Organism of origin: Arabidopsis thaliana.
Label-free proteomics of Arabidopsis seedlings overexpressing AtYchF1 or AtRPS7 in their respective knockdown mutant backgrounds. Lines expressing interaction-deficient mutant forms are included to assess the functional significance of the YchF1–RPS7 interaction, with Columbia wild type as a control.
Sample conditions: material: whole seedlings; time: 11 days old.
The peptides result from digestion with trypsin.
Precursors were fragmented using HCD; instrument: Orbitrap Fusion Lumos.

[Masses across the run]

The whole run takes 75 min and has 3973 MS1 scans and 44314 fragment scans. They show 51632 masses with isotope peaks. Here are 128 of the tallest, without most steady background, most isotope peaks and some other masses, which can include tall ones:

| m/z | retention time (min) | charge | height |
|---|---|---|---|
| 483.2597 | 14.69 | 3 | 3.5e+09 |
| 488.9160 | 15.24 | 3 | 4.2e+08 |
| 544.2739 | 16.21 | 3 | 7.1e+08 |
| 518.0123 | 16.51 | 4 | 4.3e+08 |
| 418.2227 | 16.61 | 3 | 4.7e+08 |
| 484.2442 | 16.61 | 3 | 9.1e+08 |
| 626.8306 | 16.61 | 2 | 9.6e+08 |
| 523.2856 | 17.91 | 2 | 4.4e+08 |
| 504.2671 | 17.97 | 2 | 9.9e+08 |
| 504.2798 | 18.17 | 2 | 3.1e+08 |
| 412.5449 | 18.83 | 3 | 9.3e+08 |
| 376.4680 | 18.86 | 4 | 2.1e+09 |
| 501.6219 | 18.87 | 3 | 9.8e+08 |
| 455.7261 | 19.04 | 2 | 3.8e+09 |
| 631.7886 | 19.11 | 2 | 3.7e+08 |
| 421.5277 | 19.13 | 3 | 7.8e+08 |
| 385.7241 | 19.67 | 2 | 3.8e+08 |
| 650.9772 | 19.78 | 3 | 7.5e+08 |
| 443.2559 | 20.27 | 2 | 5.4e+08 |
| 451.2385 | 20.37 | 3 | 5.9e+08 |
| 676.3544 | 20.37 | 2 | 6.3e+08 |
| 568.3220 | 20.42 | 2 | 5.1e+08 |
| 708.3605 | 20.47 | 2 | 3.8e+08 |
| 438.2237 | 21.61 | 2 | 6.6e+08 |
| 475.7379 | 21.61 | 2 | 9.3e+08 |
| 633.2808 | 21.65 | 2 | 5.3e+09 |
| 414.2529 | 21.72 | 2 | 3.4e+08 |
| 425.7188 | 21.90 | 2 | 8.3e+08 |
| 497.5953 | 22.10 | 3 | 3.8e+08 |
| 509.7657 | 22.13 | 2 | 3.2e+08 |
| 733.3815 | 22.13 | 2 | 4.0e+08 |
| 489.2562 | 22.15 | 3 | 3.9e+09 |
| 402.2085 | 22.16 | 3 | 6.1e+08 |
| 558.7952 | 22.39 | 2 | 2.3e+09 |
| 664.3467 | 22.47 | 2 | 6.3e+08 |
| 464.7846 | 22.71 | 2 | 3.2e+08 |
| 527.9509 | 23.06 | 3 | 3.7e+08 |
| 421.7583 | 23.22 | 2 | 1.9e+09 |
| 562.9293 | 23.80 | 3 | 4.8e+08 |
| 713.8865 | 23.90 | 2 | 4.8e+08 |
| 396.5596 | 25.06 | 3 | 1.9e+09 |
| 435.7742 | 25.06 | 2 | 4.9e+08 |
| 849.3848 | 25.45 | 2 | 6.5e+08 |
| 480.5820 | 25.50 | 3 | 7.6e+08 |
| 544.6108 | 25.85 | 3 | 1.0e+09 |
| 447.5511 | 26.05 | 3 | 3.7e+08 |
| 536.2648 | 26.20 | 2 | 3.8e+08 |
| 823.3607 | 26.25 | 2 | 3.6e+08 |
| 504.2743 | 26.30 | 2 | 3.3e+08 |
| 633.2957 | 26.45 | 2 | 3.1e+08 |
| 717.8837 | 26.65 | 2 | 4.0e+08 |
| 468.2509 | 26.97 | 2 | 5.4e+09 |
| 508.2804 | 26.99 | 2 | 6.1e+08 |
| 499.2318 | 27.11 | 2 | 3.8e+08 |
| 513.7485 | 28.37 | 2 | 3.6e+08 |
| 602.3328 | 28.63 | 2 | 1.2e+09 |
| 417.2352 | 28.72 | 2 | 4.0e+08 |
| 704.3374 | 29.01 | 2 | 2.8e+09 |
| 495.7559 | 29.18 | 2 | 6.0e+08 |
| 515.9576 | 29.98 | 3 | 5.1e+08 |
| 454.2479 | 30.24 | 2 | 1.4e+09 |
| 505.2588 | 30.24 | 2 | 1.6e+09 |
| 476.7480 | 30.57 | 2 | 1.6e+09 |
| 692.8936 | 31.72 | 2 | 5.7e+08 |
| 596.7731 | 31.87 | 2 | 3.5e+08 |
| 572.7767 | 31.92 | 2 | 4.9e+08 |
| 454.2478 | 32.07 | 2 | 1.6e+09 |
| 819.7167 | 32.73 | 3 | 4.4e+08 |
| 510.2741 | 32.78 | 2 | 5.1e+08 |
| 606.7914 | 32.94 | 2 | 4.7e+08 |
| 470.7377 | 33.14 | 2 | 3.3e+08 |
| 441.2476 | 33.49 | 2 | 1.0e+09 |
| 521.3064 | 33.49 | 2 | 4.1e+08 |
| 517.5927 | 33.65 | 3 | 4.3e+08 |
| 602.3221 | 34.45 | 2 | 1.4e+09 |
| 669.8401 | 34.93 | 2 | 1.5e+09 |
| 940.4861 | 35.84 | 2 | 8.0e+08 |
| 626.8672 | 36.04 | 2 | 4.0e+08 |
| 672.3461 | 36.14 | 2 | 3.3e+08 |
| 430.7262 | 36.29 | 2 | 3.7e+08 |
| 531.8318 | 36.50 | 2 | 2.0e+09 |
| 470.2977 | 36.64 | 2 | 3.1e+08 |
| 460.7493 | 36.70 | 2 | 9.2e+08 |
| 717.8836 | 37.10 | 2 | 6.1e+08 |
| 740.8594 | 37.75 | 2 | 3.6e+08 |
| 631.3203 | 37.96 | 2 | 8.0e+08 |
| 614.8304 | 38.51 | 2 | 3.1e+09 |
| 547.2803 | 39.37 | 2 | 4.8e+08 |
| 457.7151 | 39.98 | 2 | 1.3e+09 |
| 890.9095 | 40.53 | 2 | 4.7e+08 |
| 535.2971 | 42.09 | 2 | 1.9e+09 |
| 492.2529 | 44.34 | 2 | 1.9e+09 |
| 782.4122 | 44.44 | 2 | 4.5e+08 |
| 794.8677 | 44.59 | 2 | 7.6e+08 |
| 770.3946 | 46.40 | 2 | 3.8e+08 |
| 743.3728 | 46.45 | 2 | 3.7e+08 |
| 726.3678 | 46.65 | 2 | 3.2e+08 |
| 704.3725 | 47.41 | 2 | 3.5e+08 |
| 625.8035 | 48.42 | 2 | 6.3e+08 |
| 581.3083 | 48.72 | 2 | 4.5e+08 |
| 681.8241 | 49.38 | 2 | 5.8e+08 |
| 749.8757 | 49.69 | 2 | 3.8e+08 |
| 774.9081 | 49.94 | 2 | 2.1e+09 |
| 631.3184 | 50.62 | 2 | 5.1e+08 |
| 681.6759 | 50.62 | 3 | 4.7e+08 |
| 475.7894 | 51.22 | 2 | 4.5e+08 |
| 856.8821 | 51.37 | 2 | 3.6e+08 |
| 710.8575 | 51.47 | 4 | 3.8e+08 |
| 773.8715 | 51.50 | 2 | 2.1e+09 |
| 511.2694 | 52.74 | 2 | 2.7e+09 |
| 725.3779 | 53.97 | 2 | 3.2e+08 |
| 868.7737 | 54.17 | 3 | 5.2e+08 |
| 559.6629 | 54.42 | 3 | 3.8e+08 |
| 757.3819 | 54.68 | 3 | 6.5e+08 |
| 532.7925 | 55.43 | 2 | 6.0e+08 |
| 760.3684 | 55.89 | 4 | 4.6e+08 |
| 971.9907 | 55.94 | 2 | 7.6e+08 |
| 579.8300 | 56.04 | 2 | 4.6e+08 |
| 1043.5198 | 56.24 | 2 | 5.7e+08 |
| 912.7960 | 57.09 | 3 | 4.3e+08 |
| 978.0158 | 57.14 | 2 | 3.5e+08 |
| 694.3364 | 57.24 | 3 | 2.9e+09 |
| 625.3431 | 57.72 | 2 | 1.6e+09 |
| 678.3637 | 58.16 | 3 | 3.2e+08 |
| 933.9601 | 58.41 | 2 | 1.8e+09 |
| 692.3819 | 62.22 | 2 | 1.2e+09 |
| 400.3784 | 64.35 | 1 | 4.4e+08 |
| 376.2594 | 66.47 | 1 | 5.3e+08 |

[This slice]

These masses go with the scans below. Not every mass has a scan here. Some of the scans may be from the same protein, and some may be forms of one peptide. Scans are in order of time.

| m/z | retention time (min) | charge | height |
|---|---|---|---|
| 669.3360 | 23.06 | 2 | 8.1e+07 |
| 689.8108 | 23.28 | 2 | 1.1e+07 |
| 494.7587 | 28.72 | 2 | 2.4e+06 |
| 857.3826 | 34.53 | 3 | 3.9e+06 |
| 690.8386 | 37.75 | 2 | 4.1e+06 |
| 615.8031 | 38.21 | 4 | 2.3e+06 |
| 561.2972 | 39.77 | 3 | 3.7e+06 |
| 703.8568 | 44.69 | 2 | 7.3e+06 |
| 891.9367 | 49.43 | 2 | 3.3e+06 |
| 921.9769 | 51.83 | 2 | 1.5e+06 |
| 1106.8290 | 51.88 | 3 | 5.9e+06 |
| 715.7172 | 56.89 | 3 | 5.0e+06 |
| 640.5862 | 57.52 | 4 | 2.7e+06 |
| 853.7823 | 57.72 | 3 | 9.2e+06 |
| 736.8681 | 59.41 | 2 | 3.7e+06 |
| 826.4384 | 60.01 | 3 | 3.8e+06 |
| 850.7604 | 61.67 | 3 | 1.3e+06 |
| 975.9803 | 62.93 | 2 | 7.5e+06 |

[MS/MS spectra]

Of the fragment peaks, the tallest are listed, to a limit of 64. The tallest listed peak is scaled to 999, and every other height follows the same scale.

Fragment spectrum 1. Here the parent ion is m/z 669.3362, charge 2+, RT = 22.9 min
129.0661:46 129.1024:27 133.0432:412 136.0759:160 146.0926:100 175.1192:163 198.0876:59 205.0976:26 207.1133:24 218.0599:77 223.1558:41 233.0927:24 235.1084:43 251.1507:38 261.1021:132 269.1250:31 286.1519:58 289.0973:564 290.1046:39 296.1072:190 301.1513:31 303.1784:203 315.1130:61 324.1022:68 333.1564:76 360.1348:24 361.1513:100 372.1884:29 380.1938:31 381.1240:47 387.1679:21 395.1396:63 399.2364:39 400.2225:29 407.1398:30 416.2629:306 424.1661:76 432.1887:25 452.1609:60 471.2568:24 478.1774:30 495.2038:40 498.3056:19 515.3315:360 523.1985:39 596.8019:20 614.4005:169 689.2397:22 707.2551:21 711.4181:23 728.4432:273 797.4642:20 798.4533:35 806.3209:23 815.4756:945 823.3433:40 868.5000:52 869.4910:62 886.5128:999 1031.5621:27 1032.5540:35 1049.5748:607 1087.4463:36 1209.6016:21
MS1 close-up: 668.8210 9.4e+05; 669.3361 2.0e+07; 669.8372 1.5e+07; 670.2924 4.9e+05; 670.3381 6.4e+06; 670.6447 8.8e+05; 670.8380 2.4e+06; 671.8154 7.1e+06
Assignments:
129.0661  b2
133.0432  immonium C(cam)
136.0759  immonium Y
175.1192  y1
207.1133  int. YA-CO
218.0599  int. GC(+57.02)
235.1084  int. YA
261.1021  a3
286.1519  y2-NH3
289.0973  b3
296.1072  int. C(+57.02)Y-CO
301.1513  int. SNV
303.1784  y2
324.1022  int. C(+57.02)Y
372.1884  int. ASNV
381.1240  int. GC(+57.02)Y
395.1396  int. C(+57.02)YA
399.2364  y3-NH3
400.2225  int. SNVV
416.2629  y3
424.1661  a4
452.1609  b4
495.2038  a5
498.3056  y4-NH3
515.3315  y4
523.1985  b5
614.4005  y5
711.4181  y6-NH3
728.4432  y6
797.4642  y7-H2O
798.4533  y7-NH3
806.3209  b8-NH3
815.4756  y7
823.3433  b8
868.5000  y8-H2O
869.4910  y8-NH3
886.5128  y8
1031.5621  y9-H2O
1032.5540  y9-NH3
1049.5748  y9
1209.6016  y10
Candidates:
1. AGC(+57.02)YASNVVIQR	99%

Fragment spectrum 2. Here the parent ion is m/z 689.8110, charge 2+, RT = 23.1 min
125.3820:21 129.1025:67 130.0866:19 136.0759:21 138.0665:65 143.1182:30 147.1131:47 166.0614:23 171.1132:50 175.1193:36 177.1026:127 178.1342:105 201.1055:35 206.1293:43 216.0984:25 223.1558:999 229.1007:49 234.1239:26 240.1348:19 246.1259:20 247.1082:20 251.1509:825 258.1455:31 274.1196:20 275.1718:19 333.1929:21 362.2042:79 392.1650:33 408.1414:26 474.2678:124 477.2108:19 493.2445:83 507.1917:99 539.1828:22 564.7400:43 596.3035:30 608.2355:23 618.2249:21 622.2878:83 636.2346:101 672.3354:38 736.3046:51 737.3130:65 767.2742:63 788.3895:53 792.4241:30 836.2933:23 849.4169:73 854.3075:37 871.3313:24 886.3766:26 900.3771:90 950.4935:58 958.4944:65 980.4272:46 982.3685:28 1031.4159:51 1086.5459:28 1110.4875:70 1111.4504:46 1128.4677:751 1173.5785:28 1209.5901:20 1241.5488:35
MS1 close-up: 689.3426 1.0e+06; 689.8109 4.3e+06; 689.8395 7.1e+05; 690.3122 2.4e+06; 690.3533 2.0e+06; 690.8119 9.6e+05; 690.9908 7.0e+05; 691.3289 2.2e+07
Assignments:
129.1025  y1-H2O
130.0866  y1-NH3
136.0759  immonium Y
147.1131  y1
201.1055  int. PM-CO
216.0984  int. SQ
223.1558  a2
229.1007  int. PM
251.1509  b2
258.1455  y2-NH3
275.1718  y2
362.2042  y3
392.1650  int. PMY
408.1414  int. YDE
493.2445  y4
507.1917  int. PMYD
539.1828  int. MYDE
564.7400  y9^2
622.2878  y5
636.2346  int. PMYDE
737.3130  y6
767.2742  int. PMYDEM
886.3766  b7
900.3771  y7
1031.4159  y8
1111.4504  y9-NH3
1128.4677  y9
1241.5488  y10
Candidates:
1. HLPMYDEMSQK	99%

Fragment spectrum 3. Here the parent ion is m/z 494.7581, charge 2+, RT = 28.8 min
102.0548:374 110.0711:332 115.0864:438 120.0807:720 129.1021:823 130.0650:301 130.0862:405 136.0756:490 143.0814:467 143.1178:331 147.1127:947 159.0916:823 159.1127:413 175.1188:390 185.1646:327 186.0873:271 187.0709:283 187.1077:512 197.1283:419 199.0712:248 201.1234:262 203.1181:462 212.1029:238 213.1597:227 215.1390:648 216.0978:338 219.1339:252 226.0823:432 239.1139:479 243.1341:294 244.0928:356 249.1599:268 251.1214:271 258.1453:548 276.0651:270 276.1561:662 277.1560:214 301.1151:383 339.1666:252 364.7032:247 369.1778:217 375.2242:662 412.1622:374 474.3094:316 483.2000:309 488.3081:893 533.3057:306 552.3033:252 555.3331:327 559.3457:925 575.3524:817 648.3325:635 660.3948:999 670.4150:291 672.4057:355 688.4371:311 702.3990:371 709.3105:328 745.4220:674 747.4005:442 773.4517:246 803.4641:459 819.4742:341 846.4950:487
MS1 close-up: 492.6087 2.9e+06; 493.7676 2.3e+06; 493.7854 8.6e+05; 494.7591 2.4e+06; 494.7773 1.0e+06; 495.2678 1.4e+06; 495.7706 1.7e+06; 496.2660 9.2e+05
Assignments:
102.0548  a1
129.1021  y1-H2O
130.0862  y1-NH3
147.1127  y1
159.0916  immonium W
216.0978  a2
226.0823  b2-H2O
244.0928  b2
258.1453  y2-H2O
276.1561  y2
364.7032  y6-NH3^2
375.2242  y3
412.1622  b3-H2O
483.2000  b4-H2O
488.3081  y4
559.3457  y5
745.4220  y6
Candidates:
1. ENWALVEK	99%

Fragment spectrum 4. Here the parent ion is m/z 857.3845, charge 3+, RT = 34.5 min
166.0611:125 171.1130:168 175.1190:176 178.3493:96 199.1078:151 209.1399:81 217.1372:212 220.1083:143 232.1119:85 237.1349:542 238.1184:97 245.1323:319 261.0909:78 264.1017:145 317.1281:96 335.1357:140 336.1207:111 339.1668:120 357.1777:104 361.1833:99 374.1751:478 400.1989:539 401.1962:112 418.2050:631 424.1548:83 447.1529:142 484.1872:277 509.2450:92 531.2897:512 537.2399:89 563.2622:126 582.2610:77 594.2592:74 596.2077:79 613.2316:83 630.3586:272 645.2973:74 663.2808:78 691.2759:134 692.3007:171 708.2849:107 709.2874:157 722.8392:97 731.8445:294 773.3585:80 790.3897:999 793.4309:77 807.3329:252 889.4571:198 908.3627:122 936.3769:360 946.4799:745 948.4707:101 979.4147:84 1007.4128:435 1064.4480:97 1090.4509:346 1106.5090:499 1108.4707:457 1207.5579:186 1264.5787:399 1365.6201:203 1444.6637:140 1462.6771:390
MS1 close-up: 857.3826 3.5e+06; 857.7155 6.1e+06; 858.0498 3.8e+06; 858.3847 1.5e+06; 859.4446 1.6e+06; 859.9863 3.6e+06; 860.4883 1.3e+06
Assignments:
171.1130  int. LG
175.1190  y1
199.1078  int. TP
209.1399  a2
237.1349  b2
317.1281  int. C(+57.02)GV
357.1777  int. TPTG
361.1833  y3
400.1989  b3
418.2050  y4
531.2897  y5
563.2622  b4
594.2592  b10-H2O^2
630.3586  y6
692.3007  b5
722.8392  y14-H2O^2
731.8445  y14^2
773.3585  y7-NH3
790.3897  y7
807.3329  b6
889.4571  y8
936.3769  b7
946.4799  y9
979.4147  a8
1007.4128  b8
1090.4509  b9-H2O
1106.5090  y10
1207.5579  y11
1264.5787  y12
1365.6201  y13
1444.6637  y14-H2O
1462.6771  y14
Candidates:
1. VHYYEDEATPTGTC(+57.02)GVC(+57.02)VLGGER	99%

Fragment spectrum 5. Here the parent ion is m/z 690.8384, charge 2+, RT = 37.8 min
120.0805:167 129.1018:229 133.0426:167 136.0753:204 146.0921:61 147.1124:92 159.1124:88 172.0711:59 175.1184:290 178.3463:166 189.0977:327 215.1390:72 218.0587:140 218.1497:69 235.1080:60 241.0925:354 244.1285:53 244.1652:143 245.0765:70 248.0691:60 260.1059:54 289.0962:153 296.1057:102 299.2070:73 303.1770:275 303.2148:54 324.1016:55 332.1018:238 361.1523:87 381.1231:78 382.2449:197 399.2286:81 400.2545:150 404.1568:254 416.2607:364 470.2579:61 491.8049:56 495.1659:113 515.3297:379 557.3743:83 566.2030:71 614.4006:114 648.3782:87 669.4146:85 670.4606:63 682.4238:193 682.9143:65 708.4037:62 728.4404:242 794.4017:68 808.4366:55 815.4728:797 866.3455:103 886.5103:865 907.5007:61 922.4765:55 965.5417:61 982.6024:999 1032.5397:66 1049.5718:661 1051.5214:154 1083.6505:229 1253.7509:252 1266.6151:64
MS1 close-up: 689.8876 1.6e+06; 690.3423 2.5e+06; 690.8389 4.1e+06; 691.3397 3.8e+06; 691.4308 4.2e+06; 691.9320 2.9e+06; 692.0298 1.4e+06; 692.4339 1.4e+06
Compared with scan 1, this peptide measures about 43.00 Da heavier. Shared peaks include that scan's y2, y3, y4, y5, y6, y7, y8 and y9. Moved by the same mass: scan 1's b2 to 172.0711, b3 to 332.1018, b4 to 495.1659, b5 to 566.2030, b8 to 866.3455.
Assignments:
133.0426  immonium C(cam)
136.0753  immonium Y
172.0711  b2
175.1184  y1
218.0587  int. GC(+57.02)
235.1080  int. YA
296.1057  int. C(+57.02)Y-CO
303.1770  y2
324.1016  int. C(+57.02)Y
332.1018  b3
381.1231  int. GC(+57.02)Y
416.2607  y3
495.1659  b4
515.3297  y4
566.2030  b5
614.4006  y5
728.4404  y6
815.4728  y7
866.3455  b8
886.5103  y8
1032.5397  y9-NH3
1049.5718  y9
1266.6151  y11
Candidates:
1. (+43.01)-AGC(+57.02)YASNVVIQR	85%

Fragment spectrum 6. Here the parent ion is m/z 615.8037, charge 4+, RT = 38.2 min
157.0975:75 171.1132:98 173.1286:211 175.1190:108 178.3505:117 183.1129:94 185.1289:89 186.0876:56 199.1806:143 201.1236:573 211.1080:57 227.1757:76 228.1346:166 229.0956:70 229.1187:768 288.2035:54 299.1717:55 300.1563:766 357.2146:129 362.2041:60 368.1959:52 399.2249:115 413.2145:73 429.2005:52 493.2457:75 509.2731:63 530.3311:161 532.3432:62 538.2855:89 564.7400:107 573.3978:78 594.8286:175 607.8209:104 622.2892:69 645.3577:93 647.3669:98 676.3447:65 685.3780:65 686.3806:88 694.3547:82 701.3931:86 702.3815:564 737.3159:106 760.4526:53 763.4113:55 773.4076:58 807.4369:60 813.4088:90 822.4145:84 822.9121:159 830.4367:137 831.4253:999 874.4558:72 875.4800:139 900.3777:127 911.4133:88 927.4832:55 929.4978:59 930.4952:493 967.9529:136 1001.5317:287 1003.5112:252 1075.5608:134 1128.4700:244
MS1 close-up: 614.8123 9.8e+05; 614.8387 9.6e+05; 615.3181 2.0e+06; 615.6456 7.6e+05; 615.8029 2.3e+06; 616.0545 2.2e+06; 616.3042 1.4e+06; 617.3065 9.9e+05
Compared with scan 2, this peptide measures about 1081.58 Da heavier. The peaks in common include that scan's y3, y4, y5, y6, y7, y9 and y9^2.
Assignments:
211.1080  b2-NH3
228.1346  b2
362.2041  y3
413.2145  b4
493.2457  y4
509.2731  b5-NH3
564.7400  y9^2
622.2892  y5
737.3159  y6
900.3777  y7
911.4133  y15^2
967.9529  y16^2
1128.4700  y9
Candidates:
1. LNNAILAEDKHLPMYDEMSQK	90%
Probably co-isolated: DLAVEGNEIIR, charge 2, m/z 614.83; its peaks: y1 175.1190, b2 229.1187, y2 288.2035, b3 300.1563, b4 399.2249, y4 530.3311, y6 701.3931, y7 830.4367

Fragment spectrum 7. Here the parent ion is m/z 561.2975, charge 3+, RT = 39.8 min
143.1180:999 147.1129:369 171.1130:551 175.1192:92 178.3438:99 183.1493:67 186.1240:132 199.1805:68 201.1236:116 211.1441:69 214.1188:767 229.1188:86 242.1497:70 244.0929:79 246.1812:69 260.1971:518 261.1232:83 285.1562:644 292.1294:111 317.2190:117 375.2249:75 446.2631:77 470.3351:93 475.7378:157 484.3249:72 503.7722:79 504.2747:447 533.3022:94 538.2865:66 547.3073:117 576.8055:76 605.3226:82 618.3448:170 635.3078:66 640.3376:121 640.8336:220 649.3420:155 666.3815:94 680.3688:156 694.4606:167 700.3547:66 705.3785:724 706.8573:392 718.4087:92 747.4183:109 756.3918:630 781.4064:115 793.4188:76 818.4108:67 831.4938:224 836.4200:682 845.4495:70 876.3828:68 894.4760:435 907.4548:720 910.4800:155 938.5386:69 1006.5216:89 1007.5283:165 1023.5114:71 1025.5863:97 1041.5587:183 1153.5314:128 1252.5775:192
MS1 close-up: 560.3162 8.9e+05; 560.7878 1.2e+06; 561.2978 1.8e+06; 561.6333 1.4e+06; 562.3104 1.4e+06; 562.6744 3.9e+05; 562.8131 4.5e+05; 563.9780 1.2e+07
Assignments:
143.1180  a2
147.1129  y1
171.1130  b2
260.1971  y2
375.2249  y3
538.2865  y4
576.8055  y9-NH3^2
640.3376  y10-H2O^2
640.8336  y10-NH3^2
649.3420  y10^2
666.3815  y5
706.8573  y11^2
756.3918  y12^2
781.4064  y6
1041.5587  y8
Candidates:
1. AVVDQQFLDKYDIK	99%

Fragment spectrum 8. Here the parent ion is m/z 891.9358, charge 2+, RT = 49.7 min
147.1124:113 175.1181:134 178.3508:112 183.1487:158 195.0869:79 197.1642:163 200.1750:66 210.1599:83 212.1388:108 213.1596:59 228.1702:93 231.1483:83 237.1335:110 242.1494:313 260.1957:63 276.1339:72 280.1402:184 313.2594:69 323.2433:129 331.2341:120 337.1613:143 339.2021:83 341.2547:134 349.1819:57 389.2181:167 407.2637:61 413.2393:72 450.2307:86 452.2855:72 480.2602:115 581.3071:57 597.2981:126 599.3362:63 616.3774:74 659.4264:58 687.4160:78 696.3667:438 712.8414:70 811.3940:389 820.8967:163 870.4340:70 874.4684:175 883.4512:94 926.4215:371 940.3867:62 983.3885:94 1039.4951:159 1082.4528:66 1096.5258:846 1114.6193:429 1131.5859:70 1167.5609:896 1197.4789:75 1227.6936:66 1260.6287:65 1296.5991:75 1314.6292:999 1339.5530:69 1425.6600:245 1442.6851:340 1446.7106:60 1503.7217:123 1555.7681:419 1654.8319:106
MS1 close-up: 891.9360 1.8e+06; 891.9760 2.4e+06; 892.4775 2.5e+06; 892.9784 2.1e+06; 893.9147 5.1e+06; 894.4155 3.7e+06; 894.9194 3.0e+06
Assignments:
147.1124  y1
260.1957  y2
280.1402  b2
331.2341  y3
337.1613  b3
820.8967  y14^2
983.3885  b8
1082.4528  b9
1131.5859  y10
1260.6287  y11
1339.5530  b11
1446.7106  y12
1503.7217  y13
Candidates:
1. (+43.01)-VHGWETDDVEQIAIK	40%

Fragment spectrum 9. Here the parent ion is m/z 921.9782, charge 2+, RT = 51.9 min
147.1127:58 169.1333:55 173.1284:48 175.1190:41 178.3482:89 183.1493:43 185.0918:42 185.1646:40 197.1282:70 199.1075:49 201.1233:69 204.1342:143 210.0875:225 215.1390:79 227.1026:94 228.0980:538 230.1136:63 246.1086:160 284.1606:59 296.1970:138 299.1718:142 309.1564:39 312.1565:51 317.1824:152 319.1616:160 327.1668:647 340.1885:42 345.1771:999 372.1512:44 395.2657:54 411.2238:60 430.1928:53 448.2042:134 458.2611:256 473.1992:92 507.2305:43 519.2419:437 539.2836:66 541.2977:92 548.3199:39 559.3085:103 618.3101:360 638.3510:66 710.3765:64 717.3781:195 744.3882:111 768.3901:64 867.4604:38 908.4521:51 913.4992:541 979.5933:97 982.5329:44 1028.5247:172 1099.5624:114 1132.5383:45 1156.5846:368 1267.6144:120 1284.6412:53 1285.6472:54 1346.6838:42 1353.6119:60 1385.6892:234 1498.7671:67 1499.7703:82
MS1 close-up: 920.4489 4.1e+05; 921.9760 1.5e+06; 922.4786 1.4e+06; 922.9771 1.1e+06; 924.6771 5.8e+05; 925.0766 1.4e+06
Assignments:
147.1127  y1
169.1333  int. PV-CO
173.1284  int. TV-CO
197.1282  int. PV
201.1233  int. TV
204.1342  y2
215.1390  int. IT
228.0980  b2-H2O
230.1136  int. TQ
246.1086  b2
296.1970  int. PVV
312.1565  int. DPV
317.1824  a3
319.1616  y3
327.1668  b3-H2O
345.1771  b3
372.1512  int. QGAD
395.2657  int. PVVV
411.2238  int. DPVV
430.1928  y4-H2O
448.2042  y4
458.2611  b4
519.2419  y5
541.2977  b5-H2O
559.3085  b5
618.3101  y6
717.3781  y7
744.3882  b7
913.4992  y9
1028.5247  y10
1099.5624  y11
1156.5846  y12
1267.6144  y13-NH3
1284.6412  y13
1285.6472  y13 isotope
1385.6892  y14
1498.7671  y15
1499.7703  y15 isotope
Candidates:
1. (+43.01)-TTVITQGADPVVVAEDGK	90%

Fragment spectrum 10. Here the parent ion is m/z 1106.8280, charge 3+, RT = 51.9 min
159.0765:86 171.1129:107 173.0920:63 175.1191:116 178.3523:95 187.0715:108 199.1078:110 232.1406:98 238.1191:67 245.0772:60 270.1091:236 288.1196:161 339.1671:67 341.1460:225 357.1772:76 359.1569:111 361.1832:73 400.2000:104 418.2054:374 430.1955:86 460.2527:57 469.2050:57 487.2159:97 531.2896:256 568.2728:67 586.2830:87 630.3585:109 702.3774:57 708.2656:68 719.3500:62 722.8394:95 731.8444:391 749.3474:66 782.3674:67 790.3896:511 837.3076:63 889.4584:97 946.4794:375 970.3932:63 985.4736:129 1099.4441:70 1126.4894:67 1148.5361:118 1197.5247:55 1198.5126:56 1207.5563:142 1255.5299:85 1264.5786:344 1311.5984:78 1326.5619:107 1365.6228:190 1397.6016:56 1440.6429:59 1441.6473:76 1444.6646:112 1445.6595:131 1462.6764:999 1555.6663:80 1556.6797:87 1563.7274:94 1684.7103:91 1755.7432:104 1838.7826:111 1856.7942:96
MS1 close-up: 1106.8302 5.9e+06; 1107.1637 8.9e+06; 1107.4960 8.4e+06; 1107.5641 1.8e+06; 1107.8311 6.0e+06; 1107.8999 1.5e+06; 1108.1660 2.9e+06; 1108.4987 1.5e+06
Relative to scan 4, the neutral mass is about 748.33 Da heavier. Shared peaks include that scan's y7, y8, y9, y11, y12, y13, y14 and y14^2. Shifted by that mass: that scan's b2 to 985.4736 (b10 here), b3 to 1148.5361 (b11 here), b4 to 1311.5984 (b12 here), b5 to 1440.6429 (b13 here), b6 to 1555.6663 (b14 here).
Assignments:
159.0765  a2
171.1129  int. LG
173.0920  int. AT
175.1191  y1
187.0715  b2
199.1078  int. TP
245.0772  int. ED
270.1091  b3-H2O
288.1196  b3
341.1460  b4-H2O
357.1772  int. TPTG
359.1569  b4
361.1832  y3
400.2000  int. YVH
418.2054  y4
430.1955  b5
469.2050  b6-H2O
487.2159  b6
531.2896  y5
568.2728  b7-H2O
586.2830  b7
630.3585  y6
722.8394  y14-H2O^2
731.8444  y14^2
749.3474  b8
782.3674  y15^2
790.3896  y7
889.4584  y8
946.4794  y9
985.4736  b10
1148.5361  b11
1207.5563  y11
1264.5786  y12
1311.5984  b12
1365.6228  y13
1440.6429  b13
1441.6473  b13 isotope
1444.6646  y14-H2O
1445.6595  y14-NH3
1462.6764  y14
1555.6663  b14
1556.6797  b14 isotope
1563.7274  y15
1684.7103  b15
1755.7432  b16
1838.7826  b17-H2O
1856.7942  b17
Candidates:
1. DATAAGVYVHYYEDEATPTGTC(+57.02)GVC(+57.02)VLGGER	99%

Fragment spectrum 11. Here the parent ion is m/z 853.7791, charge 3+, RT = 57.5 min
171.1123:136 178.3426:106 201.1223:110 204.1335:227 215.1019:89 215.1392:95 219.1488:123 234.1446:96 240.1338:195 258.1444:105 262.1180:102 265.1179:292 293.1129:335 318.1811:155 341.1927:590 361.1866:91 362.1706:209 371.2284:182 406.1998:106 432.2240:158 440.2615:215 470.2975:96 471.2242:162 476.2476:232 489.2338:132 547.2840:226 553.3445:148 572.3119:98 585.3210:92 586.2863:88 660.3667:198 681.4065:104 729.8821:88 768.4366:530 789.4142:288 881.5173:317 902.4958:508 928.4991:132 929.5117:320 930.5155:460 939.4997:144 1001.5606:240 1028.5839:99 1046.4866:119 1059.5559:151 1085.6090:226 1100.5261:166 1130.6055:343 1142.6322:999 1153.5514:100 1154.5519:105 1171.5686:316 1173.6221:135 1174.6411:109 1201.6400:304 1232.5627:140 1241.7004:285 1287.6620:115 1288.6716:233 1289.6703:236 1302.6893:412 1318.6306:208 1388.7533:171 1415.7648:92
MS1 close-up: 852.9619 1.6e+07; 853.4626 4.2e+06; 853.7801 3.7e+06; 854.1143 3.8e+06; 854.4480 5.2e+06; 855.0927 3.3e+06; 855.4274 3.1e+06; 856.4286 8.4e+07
Assignments:
201.1223  int. LS
204.1335  y2
215.1019  int. VD
240.1338  b2-H2O
258.1444  b2
262.1180  int. GGF
318.1811  int. AFV
341.1927  y3
361.1866  int. FVGG
371.2284  b3
440.2615  y4
470.2975  b4
476.2476  int. FLSQ
553.3445  y5
585.3210  b5
586.2863  b12^2
681.4065  y6
768.4366  y7
881.5173  y8
1028.5839  y9
1085.6090  y10
1100.5261  b11
1142.6322  y11
1153.5514  b12-H2O
1154.5519  b12-H2O isotope
1171.5686  b12
1241.7004  y12
1318.6306  b13
1388.7533  y13
Candidates:
1. EKLVDTNGAGDAFVGGFLSQLVHGK	99%

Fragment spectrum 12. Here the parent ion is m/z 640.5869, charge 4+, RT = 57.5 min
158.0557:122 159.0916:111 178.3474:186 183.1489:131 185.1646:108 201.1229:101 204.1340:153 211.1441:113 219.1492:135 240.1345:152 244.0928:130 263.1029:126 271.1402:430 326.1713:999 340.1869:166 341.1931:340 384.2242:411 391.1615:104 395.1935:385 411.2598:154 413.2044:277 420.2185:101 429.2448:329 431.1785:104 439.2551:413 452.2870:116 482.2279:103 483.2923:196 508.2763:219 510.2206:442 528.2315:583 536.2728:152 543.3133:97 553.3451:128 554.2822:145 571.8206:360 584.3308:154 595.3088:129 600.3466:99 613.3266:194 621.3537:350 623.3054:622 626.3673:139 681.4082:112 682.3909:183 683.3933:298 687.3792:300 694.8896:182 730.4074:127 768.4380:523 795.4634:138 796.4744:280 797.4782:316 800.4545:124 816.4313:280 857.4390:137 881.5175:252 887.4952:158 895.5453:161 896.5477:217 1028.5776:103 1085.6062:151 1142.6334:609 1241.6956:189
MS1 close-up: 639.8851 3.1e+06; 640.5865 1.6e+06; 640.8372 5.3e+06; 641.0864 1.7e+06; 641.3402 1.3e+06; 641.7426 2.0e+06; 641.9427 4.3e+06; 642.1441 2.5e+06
Same neutral mass as scan 11, in a different charge state and at about the same time. Shared peaks include that scan's y5, y6, y7, y8, y9, y10, y11 and y12.
Assignments:
204.1340  y2
240.1345  b2-H2O
244.0928  int. AGD
341.1931  y3
391.1615  int. GDAF
420.2185  b8-H2O^2
452.2870  b4-H2O
543.3133  y10^2
553.3451  y5
571.8206  y11^2
621.3537  y12^2
681.4082  y6
694.8896  y13^2
730.4074  y14^2
768.4380  y7
816.4313  y16^2
857.4390  b8
881.5175  y8
1028.5776  y9
1085.6062  y10
1142.6334  y11
1241.6956  y12
Candidates:
1. EKLVDTNGAGDAFVGGFLSQLVHGK	99%

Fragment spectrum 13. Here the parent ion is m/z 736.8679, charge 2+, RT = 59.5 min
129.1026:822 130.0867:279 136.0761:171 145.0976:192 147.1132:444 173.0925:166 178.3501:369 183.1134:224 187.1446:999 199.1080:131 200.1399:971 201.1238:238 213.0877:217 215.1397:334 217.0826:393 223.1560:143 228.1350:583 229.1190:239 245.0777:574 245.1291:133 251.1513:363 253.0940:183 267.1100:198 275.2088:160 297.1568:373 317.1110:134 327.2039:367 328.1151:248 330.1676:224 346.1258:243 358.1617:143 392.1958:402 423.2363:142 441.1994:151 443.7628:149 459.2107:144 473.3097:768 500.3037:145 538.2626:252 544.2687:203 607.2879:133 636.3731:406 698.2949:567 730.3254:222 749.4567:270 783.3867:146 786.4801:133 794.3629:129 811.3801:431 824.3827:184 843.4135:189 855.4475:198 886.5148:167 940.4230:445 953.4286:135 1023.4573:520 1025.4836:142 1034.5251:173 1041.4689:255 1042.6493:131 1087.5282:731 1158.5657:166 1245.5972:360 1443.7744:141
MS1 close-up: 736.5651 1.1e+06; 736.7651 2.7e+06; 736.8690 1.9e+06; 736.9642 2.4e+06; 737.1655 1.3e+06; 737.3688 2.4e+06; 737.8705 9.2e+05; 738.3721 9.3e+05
Assignments:
129.1026  y1-H2O
130.0867  y1-NH3
147.1132  y1
200.1399  a2
228.1350  b2
297.1568  b3-H2O
544.2687  y8^2
730.3254  y5
843.4135  y6
1087.5282  y8
1158.5657  y9
1245.5972  y10
Candidates:
1. NLSAPFIC(+57.02)EFFK	99%

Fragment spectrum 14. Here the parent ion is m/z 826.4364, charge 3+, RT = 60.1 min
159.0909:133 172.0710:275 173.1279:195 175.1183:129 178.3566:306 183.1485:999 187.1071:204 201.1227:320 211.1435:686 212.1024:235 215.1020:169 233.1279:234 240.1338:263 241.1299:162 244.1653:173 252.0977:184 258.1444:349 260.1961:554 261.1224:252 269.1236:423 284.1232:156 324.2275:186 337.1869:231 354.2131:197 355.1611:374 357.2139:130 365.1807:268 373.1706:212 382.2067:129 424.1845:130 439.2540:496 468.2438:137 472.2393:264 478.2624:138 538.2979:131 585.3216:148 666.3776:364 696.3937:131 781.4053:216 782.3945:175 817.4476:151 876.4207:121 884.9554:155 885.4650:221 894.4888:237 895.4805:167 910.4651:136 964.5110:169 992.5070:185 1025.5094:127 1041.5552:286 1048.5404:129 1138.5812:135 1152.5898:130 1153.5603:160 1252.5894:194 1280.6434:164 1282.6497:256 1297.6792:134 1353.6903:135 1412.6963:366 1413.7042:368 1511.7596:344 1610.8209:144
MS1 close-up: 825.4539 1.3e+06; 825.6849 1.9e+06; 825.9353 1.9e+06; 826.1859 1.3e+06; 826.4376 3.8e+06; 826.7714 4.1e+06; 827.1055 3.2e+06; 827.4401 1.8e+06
Compared with scan 7, the neutral mass is about 795.42 Da heavier. The peaks in common include that scan's y2, y5, y6 and y8.
Assignments:
172.0710  b2
240.1338  int. VSA-H2O
241.1299  a3
252.0977  b3-NH3
258.1444  int. VSA
260.1961  y2
269.1236  b3
324.2275  int. PLL
354.2131  a4
357.2139  y3-H2O
365.1807  b4-NH3
373.1706  int. DVSA
382.2067  b4
439.2540  int. PLLD
478.2624  b5-NH3
666.3776  y5
781.4053  y6
884.9554  y15^2
885.4650  y15^2 isotope
894.4888  y7
1041.5552  y8
1048.5404  y18^2
1152.5898  y9-NH3
1280.6434  y10-NH3
1297.6792  y10
1412.6963  y11
1413.7042  y11 isotope
1511.7596  y12
1610.8209  y13
Candidates:
1. GNPLLDVSAVVDQQFLDKYDIK	99%

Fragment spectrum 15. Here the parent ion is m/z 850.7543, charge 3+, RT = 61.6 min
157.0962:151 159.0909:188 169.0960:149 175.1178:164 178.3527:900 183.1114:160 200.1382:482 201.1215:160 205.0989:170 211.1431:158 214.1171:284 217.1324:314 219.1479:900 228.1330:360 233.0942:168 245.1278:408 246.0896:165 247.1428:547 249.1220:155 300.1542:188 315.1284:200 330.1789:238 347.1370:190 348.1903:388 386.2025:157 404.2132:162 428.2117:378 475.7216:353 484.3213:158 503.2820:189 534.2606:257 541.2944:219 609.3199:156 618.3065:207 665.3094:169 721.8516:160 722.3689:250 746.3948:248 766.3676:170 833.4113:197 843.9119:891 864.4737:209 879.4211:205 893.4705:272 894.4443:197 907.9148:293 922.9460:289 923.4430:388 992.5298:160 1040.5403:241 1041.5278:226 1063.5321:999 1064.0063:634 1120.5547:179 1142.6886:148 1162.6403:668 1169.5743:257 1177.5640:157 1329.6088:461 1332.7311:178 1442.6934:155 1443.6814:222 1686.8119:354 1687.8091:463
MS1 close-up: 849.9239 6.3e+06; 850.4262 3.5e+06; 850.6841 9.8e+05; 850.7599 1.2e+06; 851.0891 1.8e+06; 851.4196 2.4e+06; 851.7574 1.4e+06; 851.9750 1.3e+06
Assignments:
219.1479  a2
247.1428  b2
330.1789  b3-H2O
347.1370  int. TMN
348.1903  b3
386.2025  y3-H2O
404.2132  y3
503.2820  y4
618.3065  y5
665.3094  y10^2
721.8516  y11^2
746.3948  y6
843.9119  y13^2
879.4211  y14^2
893.4705  y7
922.9460  y15^2
923.4430  y15^2 isotope
1040.5403  y8
1169.5743  y9
1329.6088  y10
1442.6934  y11
1686.8119  y13
1687.8091  y13 isotope
Candidates:
1. VFTMNLSAPFIC(+57.02)EFFKDVQEK	99%

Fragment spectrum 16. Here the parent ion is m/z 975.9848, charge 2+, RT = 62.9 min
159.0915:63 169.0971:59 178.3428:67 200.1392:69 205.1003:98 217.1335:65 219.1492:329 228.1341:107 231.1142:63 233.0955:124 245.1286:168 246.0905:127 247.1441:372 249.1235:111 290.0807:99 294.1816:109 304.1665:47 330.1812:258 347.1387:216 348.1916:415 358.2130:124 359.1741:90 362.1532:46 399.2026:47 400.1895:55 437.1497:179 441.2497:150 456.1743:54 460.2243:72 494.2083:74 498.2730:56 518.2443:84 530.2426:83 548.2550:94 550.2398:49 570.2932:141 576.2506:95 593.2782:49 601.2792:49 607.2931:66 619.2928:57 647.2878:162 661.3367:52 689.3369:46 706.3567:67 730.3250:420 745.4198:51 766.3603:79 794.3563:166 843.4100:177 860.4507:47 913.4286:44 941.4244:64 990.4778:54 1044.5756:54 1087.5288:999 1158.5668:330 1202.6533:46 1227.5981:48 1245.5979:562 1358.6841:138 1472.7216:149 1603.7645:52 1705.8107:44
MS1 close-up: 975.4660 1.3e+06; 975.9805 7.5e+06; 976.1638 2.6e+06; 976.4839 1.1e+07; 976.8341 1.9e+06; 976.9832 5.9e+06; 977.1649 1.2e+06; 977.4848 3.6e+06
Against scan 13, this peptide measures about 478.23 Da heavier. The peaks in common include that scan's y5, y6, y8, y9 and y10. Moved by the same mass: scan 13's b2 to 706.3567 (b6 here).
Assignments:
169.0971  int. AP
200.1392  int. NL-CO
205.1003  int. TM-CO
217.1335  int. PF-CO
219.1492  a2
228.1341  int. NL
231.1142  int. FT-H2O
233.0955  int. TM
245.1286  int. PF
246.0905  int. MN
247.1441  b2
249.1235  int. FT
290.0807  int. C(+57.02)E
294.1816  y2
330.1812  b3-H2O
347.1387  int. TMN
348.1916  b3
358.2130  int. PFI
359.1741  int. MNL
437.1497  int. C(+57.02)EF
441.2497  y3
460.2243  int. TMNL
494.2083  int. FTMN
518.2443  int. PFIC(+57.02)
570.2932  y4
576.2506  b5-NH3
593.2782  b5
647.2878  int. PFIC(+57.02)E
689.3369  b6-NH3
706.3567  b6
730.3250  y5
794.3563  int. PFIC(+57.02)EF
843.4100  y6
990.4778  y7
1087.5288  y8
1158.5668  y9
1227.5981  y10-H2O
1245.5979  y10
1358.6841  y11
1472.7216  y12
1603.7645  y13
Candidates:
1. VFTMNLSAPFIC(+57.02)EFFK	90%

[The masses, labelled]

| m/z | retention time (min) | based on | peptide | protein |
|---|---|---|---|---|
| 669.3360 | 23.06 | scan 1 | AGC(+57.02)YASNVVIQR | ADK1 (or a close relative) |
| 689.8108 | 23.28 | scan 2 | HLPMYDEMSQK | ADK1 |
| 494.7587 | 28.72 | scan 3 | ENWALVEK | ADK1 (or a close relative) |
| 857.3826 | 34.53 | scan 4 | VHYYEDEATPTGTC(+57.02)GVC(+57.02)VLGGER | ADK1 |
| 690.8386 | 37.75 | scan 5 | (+43.01)-AGC(+57.02)YASNVVIQR | ADK1 (or a close relative) |
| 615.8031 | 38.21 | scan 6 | LNNAILAEDKHLPMYDEMSQK | ADK1 |
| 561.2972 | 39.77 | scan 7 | AVVDQQFLDKYDIK | ADK1 |
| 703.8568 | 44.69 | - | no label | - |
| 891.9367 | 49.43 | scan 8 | (+43.01)-VHGWETDDVEQIAIK (only a guess) | ADK1, if the peptide is right |
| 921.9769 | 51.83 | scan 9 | (+43.01)-TTVITQGADPVVVAEDGK | ADK1 (or a close relative) |
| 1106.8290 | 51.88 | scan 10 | DATAAGVYVHYYEDEATPTGTC(+57.02)GVC(+57.02)VLGGER | ADK1 |
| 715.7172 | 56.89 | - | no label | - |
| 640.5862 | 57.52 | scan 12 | EKLVDTNGAGDAFVGGFLSQLVHGK | ADK1 |
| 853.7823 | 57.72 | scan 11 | EKLVDTNGAGDAFVGGFLSQLVHGK | ADK1 |
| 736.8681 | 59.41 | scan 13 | NLSAPFIC(+57.02)EFFK | ADK1 (or a close relative) |
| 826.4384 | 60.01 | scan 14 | GNPLLDVSAVVDQQFLDKYDIK | ADK1 |
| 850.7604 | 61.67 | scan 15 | VFTMNLSAPFIC(+57.02)EFFKDVQEK | ADK1 (or a close relative) |
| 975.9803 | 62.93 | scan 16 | VFTMNLSAPFIC(+57.02)EFFK | ADK1 (or a close relative) |

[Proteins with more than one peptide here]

- Scans 1, 2, 3, 4, 5, 6, 7, 9, 10, 11, 12, 13, 14, 15 and 16: 13 peptides of Adenosine kinase 1 (ADK1, Q9SF85). These scans cover residues 14-56, 102-132, 153-160, 191-211, 260-277, 289-313 and 321-332 of its 344 residues. 6 of the peptides could also come from a close relative. Scan 8 may belong here too.